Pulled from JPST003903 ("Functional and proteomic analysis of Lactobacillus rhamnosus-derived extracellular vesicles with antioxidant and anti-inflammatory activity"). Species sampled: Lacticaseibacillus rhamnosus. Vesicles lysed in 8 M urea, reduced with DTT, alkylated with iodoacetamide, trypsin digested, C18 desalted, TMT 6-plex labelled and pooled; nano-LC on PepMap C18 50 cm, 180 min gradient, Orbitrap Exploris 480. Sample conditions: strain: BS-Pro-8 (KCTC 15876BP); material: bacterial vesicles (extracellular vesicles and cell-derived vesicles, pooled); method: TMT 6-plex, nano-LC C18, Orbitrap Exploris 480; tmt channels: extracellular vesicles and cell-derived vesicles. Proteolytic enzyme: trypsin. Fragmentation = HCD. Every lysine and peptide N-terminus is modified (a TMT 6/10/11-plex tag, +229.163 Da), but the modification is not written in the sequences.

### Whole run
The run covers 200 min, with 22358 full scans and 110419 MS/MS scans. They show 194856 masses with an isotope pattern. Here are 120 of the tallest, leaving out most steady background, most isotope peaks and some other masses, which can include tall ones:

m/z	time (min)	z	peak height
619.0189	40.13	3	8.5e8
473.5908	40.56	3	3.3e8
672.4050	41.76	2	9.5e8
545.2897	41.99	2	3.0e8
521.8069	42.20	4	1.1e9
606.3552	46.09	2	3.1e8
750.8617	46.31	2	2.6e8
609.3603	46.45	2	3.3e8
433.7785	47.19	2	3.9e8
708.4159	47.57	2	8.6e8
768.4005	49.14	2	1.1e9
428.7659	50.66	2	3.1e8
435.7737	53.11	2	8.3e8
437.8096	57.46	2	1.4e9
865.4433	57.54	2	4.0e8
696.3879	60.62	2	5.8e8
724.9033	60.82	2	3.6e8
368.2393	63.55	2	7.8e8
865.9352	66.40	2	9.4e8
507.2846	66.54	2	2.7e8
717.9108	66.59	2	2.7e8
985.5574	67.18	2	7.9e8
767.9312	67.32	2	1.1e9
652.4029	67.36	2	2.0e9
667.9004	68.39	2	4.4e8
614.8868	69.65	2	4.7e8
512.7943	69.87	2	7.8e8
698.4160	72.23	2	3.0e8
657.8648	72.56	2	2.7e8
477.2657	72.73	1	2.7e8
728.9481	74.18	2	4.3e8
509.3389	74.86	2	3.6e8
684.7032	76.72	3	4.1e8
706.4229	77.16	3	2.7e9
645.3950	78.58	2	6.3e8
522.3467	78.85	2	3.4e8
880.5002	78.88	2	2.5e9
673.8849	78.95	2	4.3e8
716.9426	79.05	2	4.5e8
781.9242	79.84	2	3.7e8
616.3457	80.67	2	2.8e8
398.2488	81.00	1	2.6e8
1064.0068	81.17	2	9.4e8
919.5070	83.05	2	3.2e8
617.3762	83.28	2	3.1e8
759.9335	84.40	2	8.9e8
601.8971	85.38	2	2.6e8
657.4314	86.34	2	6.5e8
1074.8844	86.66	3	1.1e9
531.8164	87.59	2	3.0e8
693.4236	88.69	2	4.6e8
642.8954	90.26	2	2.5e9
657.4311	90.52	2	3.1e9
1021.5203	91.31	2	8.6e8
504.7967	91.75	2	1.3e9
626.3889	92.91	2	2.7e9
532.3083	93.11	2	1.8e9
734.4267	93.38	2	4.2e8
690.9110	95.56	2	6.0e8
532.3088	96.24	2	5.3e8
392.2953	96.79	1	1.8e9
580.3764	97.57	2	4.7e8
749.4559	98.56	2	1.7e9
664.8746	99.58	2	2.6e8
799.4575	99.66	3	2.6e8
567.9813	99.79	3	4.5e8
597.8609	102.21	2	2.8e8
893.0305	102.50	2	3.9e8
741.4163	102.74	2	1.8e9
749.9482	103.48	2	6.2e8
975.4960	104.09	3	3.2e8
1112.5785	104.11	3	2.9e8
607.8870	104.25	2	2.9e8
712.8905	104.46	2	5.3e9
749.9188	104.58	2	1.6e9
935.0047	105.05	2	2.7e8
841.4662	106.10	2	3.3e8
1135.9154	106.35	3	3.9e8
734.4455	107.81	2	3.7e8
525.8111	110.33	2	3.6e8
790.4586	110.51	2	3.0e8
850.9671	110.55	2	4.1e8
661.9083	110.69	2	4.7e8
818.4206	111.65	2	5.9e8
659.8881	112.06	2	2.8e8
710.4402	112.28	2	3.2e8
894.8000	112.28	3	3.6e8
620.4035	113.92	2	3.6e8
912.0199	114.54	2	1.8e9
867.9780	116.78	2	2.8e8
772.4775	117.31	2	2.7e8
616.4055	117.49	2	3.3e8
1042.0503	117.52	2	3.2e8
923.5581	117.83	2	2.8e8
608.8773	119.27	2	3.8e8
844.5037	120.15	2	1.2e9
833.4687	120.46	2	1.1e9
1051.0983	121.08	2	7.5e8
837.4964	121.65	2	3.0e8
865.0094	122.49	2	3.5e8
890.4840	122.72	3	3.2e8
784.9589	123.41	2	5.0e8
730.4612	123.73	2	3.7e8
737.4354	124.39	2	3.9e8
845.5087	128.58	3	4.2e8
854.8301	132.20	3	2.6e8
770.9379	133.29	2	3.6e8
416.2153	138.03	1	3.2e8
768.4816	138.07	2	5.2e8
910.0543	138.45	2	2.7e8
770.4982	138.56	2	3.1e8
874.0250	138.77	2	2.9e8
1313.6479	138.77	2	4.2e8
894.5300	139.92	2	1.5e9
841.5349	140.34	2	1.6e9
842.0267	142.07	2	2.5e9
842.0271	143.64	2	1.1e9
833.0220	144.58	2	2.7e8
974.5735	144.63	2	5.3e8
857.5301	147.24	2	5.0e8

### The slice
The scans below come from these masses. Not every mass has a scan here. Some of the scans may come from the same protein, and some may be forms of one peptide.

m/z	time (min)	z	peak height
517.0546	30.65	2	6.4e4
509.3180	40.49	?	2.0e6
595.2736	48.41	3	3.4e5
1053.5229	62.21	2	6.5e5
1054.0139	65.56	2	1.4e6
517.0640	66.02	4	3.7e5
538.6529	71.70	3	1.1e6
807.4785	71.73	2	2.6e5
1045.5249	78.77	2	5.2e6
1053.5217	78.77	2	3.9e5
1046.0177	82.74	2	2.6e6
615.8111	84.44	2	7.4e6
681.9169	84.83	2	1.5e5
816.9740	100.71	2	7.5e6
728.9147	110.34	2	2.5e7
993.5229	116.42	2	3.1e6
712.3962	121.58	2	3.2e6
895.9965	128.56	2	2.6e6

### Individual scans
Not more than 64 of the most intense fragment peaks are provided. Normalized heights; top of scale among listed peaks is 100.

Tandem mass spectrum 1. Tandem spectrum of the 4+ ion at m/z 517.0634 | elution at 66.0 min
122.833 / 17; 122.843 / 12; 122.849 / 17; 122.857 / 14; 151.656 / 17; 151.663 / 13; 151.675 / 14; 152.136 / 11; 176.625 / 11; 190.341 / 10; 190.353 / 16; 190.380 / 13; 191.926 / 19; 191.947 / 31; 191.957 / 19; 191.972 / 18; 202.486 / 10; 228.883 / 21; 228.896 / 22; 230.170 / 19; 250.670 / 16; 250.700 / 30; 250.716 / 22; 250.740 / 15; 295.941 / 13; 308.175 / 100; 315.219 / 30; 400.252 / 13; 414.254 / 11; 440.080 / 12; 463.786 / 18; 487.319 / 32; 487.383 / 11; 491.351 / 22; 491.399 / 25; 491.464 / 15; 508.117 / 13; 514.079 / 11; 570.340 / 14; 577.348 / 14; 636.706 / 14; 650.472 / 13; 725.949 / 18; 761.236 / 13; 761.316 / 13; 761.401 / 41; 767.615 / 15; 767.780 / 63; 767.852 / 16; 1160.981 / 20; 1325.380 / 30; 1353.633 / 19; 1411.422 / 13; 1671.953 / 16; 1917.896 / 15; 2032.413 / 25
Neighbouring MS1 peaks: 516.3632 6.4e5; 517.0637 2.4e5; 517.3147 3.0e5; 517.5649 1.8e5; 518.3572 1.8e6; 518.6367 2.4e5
Peak annotations: {"intact tag": 230.170, "b(3)²⁺": 308.175, "y(3)²⁺": 315.219, "b(5)²⁺": 414.254, "b(6)²⁺": 463.786, "y(8)²⁺": 570.340, "b(8)²⁺": 577.348, "y(11)²⁺": 725.949, "b(13)-H2O": 1671.953}
Interpretation: RNDIVVINAPDRPK - good, 90%

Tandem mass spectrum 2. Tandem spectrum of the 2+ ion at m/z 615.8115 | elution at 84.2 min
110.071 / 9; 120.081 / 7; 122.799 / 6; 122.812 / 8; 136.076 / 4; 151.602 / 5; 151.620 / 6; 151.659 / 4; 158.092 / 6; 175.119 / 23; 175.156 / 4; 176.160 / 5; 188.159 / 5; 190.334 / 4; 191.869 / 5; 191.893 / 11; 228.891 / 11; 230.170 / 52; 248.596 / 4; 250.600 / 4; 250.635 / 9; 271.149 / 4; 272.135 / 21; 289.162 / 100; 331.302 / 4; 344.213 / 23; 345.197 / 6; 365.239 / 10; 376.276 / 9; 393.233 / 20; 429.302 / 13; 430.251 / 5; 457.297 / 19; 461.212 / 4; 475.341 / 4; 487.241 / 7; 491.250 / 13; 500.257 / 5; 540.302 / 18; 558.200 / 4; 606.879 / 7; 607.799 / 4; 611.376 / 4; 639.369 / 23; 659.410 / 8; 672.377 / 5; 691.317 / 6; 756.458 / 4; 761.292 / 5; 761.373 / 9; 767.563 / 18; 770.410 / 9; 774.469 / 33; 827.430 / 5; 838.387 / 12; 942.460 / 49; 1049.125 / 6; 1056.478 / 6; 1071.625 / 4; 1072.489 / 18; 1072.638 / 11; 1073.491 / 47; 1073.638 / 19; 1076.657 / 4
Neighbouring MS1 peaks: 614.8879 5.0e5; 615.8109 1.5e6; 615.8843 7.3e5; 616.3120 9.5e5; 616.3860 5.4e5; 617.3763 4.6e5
Peak annotations: {"imm(F)": 120.081, "imm(Y)": 136.076, "y(1)-NH3": 158.092, "y(1)": 175.119, "intact tag": 230.170, "y(2)-H2O": 271.149, "y(2)-NH3": 272.135, "y(2)": 289.162, "a(1)": 365.239, "b(1)": 393.233, "y(4)": 461.212, "b(2)": 540.302, "a(3)": 611.376, "b(3)": 639.369, "y(6)": 691.317, "b(4)": 770.410, "b(5)": 827.430, "y(7)": 838.387, "b(6)": 942.460}
Interpretation: YFVMGDNR - firm, 99%

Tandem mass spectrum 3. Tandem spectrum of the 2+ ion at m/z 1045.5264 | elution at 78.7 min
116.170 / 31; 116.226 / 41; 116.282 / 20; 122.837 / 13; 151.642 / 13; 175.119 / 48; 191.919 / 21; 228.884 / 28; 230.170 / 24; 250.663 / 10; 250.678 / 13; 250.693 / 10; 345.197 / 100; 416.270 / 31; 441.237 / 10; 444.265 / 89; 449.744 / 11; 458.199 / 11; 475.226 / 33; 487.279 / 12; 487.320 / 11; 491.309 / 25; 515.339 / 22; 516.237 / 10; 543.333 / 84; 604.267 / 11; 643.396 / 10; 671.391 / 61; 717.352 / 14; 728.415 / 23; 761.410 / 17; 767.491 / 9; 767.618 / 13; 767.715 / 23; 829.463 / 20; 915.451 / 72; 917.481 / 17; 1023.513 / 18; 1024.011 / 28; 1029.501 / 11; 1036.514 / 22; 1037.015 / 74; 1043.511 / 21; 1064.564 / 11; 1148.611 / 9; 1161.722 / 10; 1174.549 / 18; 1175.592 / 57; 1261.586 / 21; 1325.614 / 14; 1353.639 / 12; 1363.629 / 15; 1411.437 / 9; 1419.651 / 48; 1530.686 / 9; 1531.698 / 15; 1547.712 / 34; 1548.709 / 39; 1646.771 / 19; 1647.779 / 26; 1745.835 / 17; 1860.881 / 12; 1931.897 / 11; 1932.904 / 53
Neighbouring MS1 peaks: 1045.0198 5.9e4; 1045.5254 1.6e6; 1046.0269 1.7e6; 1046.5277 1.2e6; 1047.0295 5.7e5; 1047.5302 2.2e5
Peak annotations: {"y(1)": 175.119, "intact tag": 230.170, "b(1)": 345.197, "a(2)": 416.270, "internal PTLE": 441.237, "b(2)": 444.265, "y(4)-NH3": 458.199, "y(4)": 475.226, "a(3)": 515.339, "b(3)": 543.333, "y(5)": 604.267, "a(4)": 643.396, "b(4)": 671.391, "y(6)": 717.352, "b(5)": 728.415, "b(6)": 829.463, "y(8)": 915.451, "precursor-H2O²⁺": 1036.514, "precursor-NH3²⁺": 1037.015, "y(9)": 1043.511, "y(10)": 1174.549, "b(9)": 1175.592, "y(11)": 1261.586, "y(13)": 1419.651, "y(14)-NH3": 1530.686, "y(14)-NH3 iso1": 1531.698, "y(14)": 1547.712, "y(14) iso1": 1548.709, "y(15)": 1646.771, "y(15) iso1": 1647.779, "y(16)": 1745.835}
Interpretation: DVVQGTSMQPTLENGER - firm, 99%

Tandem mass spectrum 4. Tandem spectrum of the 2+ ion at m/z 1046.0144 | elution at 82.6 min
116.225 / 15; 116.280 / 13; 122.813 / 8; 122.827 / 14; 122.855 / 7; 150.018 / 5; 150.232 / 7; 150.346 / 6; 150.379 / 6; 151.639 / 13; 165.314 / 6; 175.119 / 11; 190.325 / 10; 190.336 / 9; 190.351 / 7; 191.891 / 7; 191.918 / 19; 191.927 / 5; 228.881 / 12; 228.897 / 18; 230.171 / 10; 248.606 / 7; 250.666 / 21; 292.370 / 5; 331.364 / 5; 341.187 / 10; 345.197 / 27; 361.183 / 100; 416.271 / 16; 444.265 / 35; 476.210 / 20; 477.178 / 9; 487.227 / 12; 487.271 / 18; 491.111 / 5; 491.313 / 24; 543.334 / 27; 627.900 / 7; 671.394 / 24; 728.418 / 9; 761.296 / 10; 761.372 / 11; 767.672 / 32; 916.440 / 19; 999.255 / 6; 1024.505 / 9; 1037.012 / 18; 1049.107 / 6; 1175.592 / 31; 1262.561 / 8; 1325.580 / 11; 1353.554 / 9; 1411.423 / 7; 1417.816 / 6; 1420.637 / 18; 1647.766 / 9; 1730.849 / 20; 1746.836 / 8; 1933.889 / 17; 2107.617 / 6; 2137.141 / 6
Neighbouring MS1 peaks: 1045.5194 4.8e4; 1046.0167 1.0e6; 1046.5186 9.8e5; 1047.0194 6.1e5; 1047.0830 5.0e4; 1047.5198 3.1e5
Relative to scan 3, this peptide measures about 0.98 Da heavier. The peaks in common include scan 3's b(1), b(2), b(3), b(4), b(5), b(9) and y(1). Shifted by that mass: scan 3's y(4) to 476.210, y(8) to 916.440, y(11) to 1262.561, y(13) to 1420.637, y(15) to 1647.766.
Peak annotations: {"y(1)": 175.119, "intact tag": 230.171, "b(1)": 345.197, "y(3)": 361.183, "a(2)": 416.271, "b(2)": 444.265, "y(4)": 476.210, "b(3)": 543.334, "b(4)": 671.394, "b(5)": 728.418, "y(8)": 916.440, "precursor-H2O²⁺": 1037.012, "b(9)": 1175.592, "y(11)": 1262.561, "y(13)": 1420.637, "y(15)": 1647.766, "b(14)": 1730.849, "y(16)": 1746.836}
Interpretation: DVVQGTSMQPTLEN(+0.98)GER - firm, 99%

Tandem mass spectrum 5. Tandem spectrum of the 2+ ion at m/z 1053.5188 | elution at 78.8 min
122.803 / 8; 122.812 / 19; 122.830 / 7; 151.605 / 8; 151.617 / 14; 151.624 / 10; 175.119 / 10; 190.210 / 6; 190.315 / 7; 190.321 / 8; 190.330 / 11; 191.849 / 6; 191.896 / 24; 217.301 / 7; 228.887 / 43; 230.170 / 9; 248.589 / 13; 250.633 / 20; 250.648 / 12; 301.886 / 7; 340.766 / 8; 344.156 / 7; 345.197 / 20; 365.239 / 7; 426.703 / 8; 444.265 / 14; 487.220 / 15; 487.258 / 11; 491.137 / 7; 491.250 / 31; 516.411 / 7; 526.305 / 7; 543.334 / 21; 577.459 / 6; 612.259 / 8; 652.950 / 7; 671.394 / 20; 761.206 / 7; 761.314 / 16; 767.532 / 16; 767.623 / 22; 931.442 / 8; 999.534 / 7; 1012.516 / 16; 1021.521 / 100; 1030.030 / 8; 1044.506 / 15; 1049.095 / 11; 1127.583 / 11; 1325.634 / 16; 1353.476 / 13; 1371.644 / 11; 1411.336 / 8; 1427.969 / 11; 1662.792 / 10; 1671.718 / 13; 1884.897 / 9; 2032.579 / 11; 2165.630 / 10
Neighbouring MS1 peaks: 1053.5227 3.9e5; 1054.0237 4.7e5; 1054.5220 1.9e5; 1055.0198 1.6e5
Relative to scan 3, this peptide measures about 15.98 Da heavier. Shared peaks include that scan's b(1), b(2), b(3), b(4) and y(1).
Peak annotations: {"y(1)": 175.119, "intact tag": 230.170, "y(3)-NH3": 344.156, "b(1)": 345.197, "b(2)": 444.265, "b(3)": 543.334, "b(4)": 671.394, "b(8)-CH4SO": 999.534, "precursor-CH4SO²⁺": 1021.521, "precursor-H2O²⁺": 1044.506, "b(9)-CH4SO": 1127.583, "y(13)-CH4SO": 1371.644}
Interpretation: DVVQGTSM(+15.99)QPTLENGER - good, 90%

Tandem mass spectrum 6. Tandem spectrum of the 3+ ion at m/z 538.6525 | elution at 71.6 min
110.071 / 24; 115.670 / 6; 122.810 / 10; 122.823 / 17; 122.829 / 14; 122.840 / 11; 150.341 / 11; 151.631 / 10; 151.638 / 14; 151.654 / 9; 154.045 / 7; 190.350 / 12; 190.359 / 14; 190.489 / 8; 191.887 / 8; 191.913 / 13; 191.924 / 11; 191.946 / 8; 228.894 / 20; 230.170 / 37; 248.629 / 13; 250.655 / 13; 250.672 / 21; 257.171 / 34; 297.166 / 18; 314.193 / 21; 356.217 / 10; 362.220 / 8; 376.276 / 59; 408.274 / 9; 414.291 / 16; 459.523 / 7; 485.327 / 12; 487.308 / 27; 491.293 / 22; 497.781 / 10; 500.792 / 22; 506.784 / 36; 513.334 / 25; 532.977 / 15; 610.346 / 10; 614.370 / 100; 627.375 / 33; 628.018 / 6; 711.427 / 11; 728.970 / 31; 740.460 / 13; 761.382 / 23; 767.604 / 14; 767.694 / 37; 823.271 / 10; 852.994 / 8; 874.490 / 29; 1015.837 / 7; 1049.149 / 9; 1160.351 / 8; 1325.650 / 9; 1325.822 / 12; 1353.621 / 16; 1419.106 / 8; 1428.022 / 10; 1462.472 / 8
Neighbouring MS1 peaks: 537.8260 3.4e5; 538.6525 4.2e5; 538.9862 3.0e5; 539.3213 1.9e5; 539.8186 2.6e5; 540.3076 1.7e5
Peak annotations: {"imm(H)": 110.071, "intact tag": 230.170, "y(2)²⁺": 257.171, "y(3)²⁺": 314.193, "y(4)-NH3²⁺": 362.220, "y(1)": 376.276, "b(2)": 414.291, "b(3)": 485.327, "y(6)²⁺": 500.792, "y(2)": 513.334, "precursor-NH3³⁺": 532.977, "y(3)-NH3": 610.346, "b(4)": 614.370, "y(3)": 627.375, "b(5)": 711.427, "y(4)": 740.460, "b(6)": 874.490}
Interpretation: AIAEPYLNHK - firm, 99%

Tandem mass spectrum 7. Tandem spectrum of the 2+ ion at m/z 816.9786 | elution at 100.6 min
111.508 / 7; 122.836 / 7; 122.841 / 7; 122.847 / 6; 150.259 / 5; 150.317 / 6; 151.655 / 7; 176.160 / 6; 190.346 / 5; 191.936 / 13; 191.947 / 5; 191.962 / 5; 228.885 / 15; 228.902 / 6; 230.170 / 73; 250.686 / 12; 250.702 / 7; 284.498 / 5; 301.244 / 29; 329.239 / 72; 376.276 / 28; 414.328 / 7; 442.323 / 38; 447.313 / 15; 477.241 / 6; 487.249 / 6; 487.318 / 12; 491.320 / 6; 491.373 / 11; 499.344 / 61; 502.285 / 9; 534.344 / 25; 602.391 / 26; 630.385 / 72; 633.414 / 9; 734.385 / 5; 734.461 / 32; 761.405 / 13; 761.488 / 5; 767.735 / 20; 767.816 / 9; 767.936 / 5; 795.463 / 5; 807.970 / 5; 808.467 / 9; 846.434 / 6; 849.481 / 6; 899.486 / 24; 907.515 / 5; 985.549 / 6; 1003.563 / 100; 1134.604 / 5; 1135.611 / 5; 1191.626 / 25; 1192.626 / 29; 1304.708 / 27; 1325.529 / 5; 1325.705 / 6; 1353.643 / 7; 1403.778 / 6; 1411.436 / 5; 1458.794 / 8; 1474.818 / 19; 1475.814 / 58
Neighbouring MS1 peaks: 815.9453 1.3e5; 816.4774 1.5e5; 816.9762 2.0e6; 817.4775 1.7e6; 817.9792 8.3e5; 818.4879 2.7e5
Peak annotations: {"intact tag": 230.170, "a(1)": 301.244, "b(1)": 329.239, "y(1)": 376.276, "a(2)": 414.328, "b(2)": 442.323, "y(2)": 447.313, "b(3)": 499.344, "y(8)²⁺": 502.285, "y(3)": 534.344, "a(4)": 602.391, "b(4)": 630.385, "y(4)": 633.414, "y(5)": 734.461, "precursor-H2O²⁺": 807.970, "precursor-NH3²⁺": 808.467, "y(6)": 849.481, "b(7)": 899.486, "y(8)-H2O": 985.549, "y(8)": 1003.563, "y(9)": 1134.604, "y(9) iso1": 1135.611, "y(10)": 1191.626, "y(10) iso1": 1192.626, "y(11)": 1304.708}
Interpretation: VIGMPGDTVSAK - firm, 99%

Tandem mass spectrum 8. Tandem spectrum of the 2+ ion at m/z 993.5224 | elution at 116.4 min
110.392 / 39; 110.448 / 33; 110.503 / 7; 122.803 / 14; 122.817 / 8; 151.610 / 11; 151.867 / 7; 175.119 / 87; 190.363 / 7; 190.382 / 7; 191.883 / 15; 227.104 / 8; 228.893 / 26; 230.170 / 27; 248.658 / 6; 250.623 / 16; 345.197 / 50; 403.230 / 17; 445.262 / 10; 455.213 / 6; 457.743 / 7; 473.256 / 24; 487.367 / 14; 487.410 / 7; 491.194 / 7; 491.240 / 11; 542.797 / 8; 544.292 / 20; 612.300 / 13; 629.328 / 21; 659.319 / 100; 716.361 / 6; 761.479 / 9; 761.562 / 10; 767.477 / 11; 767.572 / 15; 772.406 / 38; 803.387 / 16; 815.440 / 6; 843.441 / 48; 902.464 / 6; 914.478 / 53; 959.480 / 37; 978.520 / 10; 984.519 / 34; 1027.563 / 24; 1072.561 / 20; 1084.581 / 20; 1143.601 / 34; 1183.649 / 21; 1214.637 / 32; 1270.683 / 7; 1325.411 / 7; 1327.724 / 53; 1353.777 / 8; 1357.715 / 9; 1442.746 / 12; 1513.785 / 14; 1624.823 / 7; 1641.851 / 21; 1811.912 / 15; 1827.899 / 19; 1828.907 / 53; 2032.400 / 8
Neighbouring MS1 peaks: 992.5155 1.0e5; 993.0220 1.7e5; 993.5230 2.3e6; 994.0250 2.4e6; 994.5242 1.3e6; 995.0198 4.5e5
Peak annotations: {"y(1)": 175.119, "internal PE": 227.104, "intact tag": 230.170, "b(1)": 345.197, "y(3)": 403.230, "a(2)": 445.262, "internal PELD": 455.213, "b(2)": 473.256, "b(3)": 544.292, "y(5)-NH3": 612.300, "y(5)": 629.328, "b(4)": 659.319, "y(6)": 716.361, "b(5)": 772.406, "y(7)": 803.387, "b(6)": 843.441, "y(8)": 902.464, "b(7)": 914.478, "y(9)": 959.480, "precursor-H2O²⁺": 984.519, "b(8)": 1027.563, "y(10)": 1072.561, "b(9)": 1084.581, "y(11)": 1143.601, "b(10)": 1183.649, "y(12)": 1214.637, "b(11)": 1270.683, "y(13)": 1327.724, "b(12)": 1357.715, "y(14)": 1442.746, "y(15)": 1513.785, "y(16)-NH3": 1624.823, "y(16)": 1641.851, "b(16)": 1811.912}
Interpretation: DQADLAALGVSSPELDR - firm, 99%

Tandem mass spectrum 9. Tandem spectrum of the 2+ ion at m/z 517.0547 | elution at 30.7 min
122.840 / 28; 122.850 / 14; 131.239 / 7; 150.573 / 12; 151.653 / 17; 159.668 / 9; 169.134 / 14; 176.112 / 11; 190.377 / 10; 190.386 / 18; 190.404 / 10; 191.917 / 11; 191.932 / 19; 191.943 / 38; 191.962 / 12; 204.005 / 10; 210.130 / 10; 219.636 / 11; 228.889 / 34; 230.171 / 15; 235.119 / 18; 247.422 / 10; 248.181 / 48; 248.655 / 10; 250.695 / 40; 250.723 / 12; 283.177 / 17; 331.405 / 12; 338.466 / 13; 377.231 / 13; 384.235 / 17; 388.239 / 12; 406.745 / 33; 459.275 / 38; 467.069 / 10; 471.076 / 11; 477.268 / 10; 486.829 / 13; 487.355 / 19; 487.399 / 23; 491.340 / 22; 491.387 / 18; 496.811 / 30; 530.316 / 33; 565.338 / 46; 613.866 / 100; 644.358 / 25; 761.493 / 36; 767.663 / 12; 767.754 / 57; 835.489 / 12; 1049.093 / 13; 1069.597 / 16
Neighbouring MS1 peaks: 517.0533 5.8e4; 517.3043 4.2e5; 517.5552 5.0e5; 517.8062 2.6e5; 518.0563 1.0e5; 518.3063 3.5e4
Peak annotations: none
Interpretation: not identified

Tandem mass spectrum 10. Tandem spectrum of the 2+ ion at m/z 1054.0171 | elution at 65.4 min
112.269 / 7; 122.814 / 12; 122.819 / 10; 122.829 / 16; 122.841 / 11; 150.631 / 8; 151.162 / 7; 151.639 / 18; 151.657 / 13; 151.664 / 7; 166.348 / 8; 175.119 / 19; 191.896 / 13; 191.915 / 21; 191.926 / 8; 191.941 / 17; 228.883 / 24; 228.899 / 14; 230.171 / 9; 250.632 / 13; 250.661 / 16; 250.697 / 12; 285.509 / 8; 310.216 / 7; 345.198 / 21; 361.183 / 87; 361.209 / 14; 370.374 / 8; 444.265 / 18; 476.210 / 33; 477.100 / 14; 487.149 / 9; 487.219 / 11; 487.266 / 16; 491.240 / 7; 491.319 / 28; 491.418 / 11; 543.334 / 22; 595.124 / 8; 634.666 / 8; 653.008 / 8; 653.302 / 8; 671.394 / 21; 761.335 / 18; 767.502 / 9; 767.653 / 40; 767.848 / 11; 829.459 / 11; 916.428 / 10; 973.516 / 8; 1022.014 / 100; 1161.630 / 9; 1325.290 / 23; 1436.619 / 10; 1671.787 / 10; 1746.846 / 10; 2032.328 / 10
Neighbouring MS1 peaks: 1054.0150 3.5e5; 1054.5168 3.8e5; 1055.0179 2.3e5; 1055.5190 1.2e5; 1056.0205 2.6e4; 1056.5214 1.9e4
Against scan 5, this peptide measures about 1.00 Da heavier. Shared peaks include scan 5's b(1), b(2), b(3), b(4) and y(1).
Peak annotations: {"y(1)": 175.119, "intact tag": 230.171, "b(1)": 345.198, "y(3)": 361.183, "b(2)": 444.265, "y(4)": 476.210, "b(3)": 543.334, "b(4)": 671.394, "b(6)": 829.459, "y(8)": 916.428, "precursor-CH4SO²⁺": 1022.014, "y(13)": 1436.619, "b(14)": 1746.846}
Interpretation: DVVQGTSM(+15.99)QPTLEN(+0.98)GER - firm, 99%

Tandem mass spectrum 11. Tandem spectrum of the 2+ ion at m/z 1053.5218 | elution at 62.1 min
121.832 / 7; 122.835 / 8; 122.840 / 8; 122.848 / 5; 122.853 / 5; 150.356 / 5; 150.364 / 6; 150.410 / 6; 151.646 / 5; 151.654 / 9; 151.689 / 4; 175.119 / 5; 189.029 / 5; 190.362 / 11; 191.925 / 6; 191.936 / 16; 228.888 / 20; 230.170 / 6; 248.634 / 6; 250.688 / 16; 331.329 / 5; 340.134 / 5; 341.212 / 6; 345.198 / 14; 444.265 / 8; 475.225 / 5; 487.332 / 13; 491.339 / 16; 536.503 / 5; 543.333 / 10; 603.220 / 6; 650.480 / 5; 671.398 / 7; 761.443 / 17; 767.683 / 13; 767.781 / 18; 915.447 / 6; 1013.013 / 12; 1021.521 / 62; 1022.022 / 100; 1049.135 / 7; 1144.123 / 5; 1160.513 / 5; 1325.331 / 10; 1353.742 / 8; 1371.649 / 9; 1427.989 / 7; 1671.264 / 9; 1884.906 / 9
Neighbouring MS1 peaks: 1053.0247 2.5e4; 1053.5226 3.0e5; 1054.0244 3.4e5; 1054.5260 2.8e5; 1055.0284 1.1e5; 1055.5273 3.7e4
The same precursor as scan 5, but 17 min earlier. Shared peaks include scan 5's b(1), b(2), b(3), b(4) and y(1).
Peak annotations: {"y(1)": 175.119, "intact tag": 230.170, "b(1)": 345.198, "b(2)": 444.265, "y(4)": 475.225, "b(3)": 543.333, "b(4)": 671.398, "y(8)": 915.447, "precursor-CH4SO²⁺": 1021.521, "precursor-CH4SO²⁺ iso1": 1022.022, "y(13)-CH4SO": 1371.649}
Interpretation: DVVQGTSM(+15.99)QPTLENGER - good, 90%

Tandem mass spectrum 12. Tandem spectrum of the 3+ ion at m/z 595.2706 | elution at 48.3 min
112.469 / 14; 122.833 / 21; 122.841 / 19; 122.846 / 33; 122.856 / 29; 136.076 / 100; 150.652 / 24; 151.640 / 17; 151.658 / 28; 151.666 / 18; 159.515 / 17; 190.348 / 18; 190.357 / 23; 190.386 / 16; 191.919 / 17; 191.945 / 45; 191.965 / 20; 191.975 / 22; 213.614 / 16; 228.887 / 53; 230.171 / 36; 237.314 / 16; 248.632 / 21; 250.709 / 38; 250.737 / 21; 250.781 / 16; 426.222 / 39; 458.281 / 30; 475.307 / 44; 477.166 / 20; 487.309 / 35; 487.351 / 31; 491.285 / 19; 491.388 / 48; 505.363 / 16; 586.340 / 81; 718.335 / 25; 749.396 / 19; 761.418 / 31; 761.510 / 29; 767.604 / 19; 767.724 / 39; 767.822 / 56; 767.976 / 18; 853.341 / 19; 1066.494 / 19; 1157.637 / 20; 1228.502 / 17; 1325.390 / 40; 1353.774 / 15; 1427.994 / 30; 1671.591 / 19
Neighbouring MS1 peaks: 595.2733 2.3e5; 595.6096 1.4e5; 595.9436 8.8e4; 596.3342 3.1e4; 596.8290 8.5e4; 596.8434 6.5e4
Peak annotations: none
Interpretation: no reliable match

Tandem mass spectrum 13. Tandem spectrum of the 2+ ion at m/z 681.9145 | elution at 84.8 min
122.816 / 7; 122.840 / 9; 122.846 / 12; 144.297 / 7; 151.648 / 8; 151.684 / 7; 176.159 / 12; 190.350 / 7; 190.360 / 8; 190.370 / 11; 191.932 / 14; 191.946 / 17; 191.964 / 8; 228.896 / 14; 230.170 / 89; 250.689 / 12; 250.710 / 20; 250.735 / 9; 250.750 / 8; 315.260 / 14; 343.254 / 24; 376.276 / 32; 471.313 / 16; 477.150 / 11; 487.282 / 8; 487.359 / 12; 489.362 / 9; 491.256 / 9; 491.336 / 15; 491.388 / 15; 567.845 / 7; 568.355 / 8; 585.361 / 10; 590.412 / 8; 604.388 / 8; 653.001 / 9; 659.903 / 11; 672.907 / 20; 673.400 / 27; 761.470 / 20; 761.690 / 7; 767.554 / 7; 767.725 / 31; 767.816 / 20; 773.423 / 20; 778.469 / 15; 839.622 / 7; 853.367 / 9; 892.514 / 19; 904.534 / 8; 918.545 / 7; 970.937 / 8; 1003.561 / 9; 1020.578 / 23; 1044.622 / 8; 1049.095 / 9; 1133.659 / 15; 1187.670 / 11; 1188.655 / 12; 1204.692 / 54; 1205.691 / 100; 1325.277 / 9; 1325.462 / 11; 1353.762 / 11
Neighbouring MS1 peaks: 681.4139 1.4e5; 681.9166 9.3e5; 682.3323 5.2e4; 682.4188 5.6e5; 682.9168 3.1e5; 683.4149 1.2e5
Peak annotations: {"intact tag": 230.170, "a(1)": 315.260, "b(1)": 343.254, "y(1)": 376.276, "b(2)": 471.313, "y(2)": 489.362, "b(3)": 585.361, "y(3)": 590.412, "precursor-H2O²⁺": 672.907, "precursor-NH3²⁺": 673.400, "b(5)": 773.423, "y(5)": 778.469, "y(6)": 892.514, "y(7)-NH3": 1003.561, "y(7)": 1020.578}
Interpretation: LQNGMTLK - firm, 99%

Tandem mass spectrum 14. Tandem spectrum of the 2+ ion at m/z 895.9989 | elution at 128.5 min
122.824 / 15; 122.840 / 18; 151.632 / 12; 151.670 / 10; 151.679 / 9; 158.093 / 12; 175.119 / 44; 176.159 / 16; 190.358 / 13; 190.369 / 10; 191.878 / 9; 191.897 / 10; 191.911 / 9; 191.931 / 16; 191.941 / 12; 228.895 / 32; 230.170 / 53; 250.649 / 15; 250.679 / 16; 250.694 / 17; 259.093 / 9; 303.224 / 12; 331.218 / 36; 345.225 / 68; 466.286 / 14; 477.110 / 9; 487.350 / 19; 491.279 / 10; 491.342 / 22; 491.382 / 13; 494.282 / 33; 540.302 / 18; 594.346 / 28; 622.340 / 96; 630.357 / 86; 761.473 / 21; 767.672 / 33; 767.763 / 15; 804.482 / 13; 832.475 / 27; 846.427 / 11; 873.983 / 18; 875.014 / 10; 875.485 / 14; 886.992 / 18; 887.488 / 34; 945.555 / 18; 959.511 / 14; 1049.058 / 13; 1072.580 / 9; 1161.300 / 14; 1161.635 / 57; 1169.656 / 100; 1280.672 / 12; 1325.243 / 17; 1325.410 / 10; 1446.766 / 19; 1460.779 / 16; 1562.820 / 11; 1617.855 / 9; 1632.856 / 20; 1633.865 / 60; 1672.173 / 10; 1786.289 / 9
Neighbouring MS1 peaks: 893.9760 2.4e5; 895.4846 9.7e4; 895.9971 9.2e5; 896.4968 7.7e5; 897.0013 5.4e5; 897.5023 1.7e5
Peak annotations: {"y(1)-NH3": 158.093, "y(1)": 175.119, "intact tag": 230.170, "a(1)": 303.224, "b(1)": 331.218, "y(3)": 345.225, "a(2)": 466.286, "b(2)": 494.282, "internal PLITD": 540.302, "a(3)": 594.346, "b(3)": 622.340, "y(6)": 630.357, "a(5)": 804.482, "b(5)": 832.475, "y(8)": 846.427, "precursor-H2O²⁺": 886.992, "precursor-NH3²⁺": 887.488, "b(6)": 945.555, "y(9)": 959.511, "b(8)": 1161.635, "y(11)": 1169.656, "y(12)-NH3": 1280.672, "b(11)": 1446.766, "y(13)": 1460.779}
Interpretation: TYQPLITDIGDAVR - firm, 99%

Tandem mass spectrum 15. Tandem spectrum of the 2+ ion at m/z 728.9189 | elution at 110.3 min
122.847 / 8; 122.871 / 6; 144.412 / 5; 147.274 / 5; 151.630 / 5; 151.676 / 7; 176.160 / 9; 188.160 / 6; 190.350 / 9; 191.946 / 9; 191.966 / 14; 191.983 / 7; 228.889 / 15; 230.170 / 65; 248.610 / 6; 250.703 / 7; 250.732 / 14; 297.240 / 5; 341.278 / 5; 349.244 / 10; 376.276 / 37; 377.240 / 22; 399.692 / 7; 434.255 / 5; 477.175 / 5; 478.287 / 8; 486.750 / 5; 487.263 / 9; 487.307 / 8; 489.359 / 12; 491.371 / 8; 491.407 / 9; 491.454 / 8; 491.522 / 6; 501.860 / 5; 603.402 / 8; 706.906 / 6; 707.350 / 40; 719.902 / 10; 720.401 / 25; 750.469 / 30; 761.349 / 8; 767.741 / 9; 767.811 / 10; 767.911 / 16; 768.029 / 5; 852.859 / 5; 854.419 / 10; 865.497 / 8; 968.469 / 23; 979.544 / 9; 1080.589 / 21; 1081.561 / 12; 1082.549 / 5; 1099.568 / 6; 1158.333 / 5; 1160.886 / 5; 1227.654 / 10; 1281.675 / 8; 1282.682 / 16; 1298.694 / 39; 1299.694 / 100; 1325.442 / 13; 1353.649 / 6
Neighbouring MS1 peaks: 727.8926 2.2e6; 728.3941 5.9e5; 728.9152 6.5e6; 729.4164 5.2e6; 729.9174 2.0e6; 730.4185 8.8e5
Peak annotations: {"intact tag": 230.170, "a(1)": 349.244, "y(1)": 376.276, "b(1)": 377.240, "b(2)": 478.287, "y(2)": 489.359, "y(3)": 603.402, "b(4)": 707.350, "precursor-H2O²⁺": 719.902, "precursor-NH3²⁺": 720.401, "y(4)": 750.469, "b(5)": 854.419, "y(5)": 865.497, "b(6)": 968.469, "y(6)": 979.544, "y(7)": 1080.589, "b(7)": 1081.561}
Interpretation: FTNDFNIK - firm, 99%

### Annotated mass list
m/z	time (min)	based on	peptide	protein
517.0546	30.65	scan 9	not assigned	-
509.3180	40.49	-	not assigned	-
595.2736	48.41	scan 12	not assigned	-
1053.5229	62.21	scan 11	DVVQGTSM(+15.99)QPTLENGER	spsB
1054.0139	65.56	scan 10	DVVQGTSM(+15.99)QPTLEN(+0.98)GER	spsB
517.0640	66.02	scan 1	RNDIVVINAPDRPK	spsB
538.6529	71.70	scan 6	AIAEPYLNHK	spsB
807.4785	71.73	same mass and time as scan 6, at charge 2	AIAEPYLNHK	spsB
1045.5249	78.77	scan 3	DVVQGTSMQPTLENGER	spsB
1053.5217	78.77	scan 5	DVVQGTSM(+15.99)QPTLENGER	spsB
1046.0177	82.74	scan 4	DVVQGTSMQPTLEN(+0.98)GER	spsB
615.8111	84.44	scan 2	YFVMGDNR	spsB
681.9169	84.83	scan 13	LQNGMTLK	DUF2140 family protein (A0AAC9Q299)
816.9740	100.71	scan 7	VIGMPGDTVSAK	spsB
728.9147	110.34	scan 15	FTNDFNIK	spsB
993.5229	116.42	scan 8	DQADLAALGVSSPELDR	Mevalonate kinase (A0A5P5ZBZ8)
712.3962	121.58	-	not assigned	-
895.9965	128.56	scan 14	TYQPLITDIGDAVR	Mevalonate kinase (A0A5P5ZBZ8)

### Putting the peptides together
- Scans 1, 2, 3, 4, 5, 6, 7, 10, 11 and 15: 6 peptides of Signal peptidase I (spsB, A0A6N2Y2S2). These scans cover residues 55-71, 82-95, 102-113, 123-132, 154-161 and 176-183 of its 217 residues.
- Scans 8 and 14: 2 peptides of Mevalonate kinase (BWR10_07190, A0A5P5ZBZ8). These scans cover residues 205-218 and 239-255 of its 311 residues.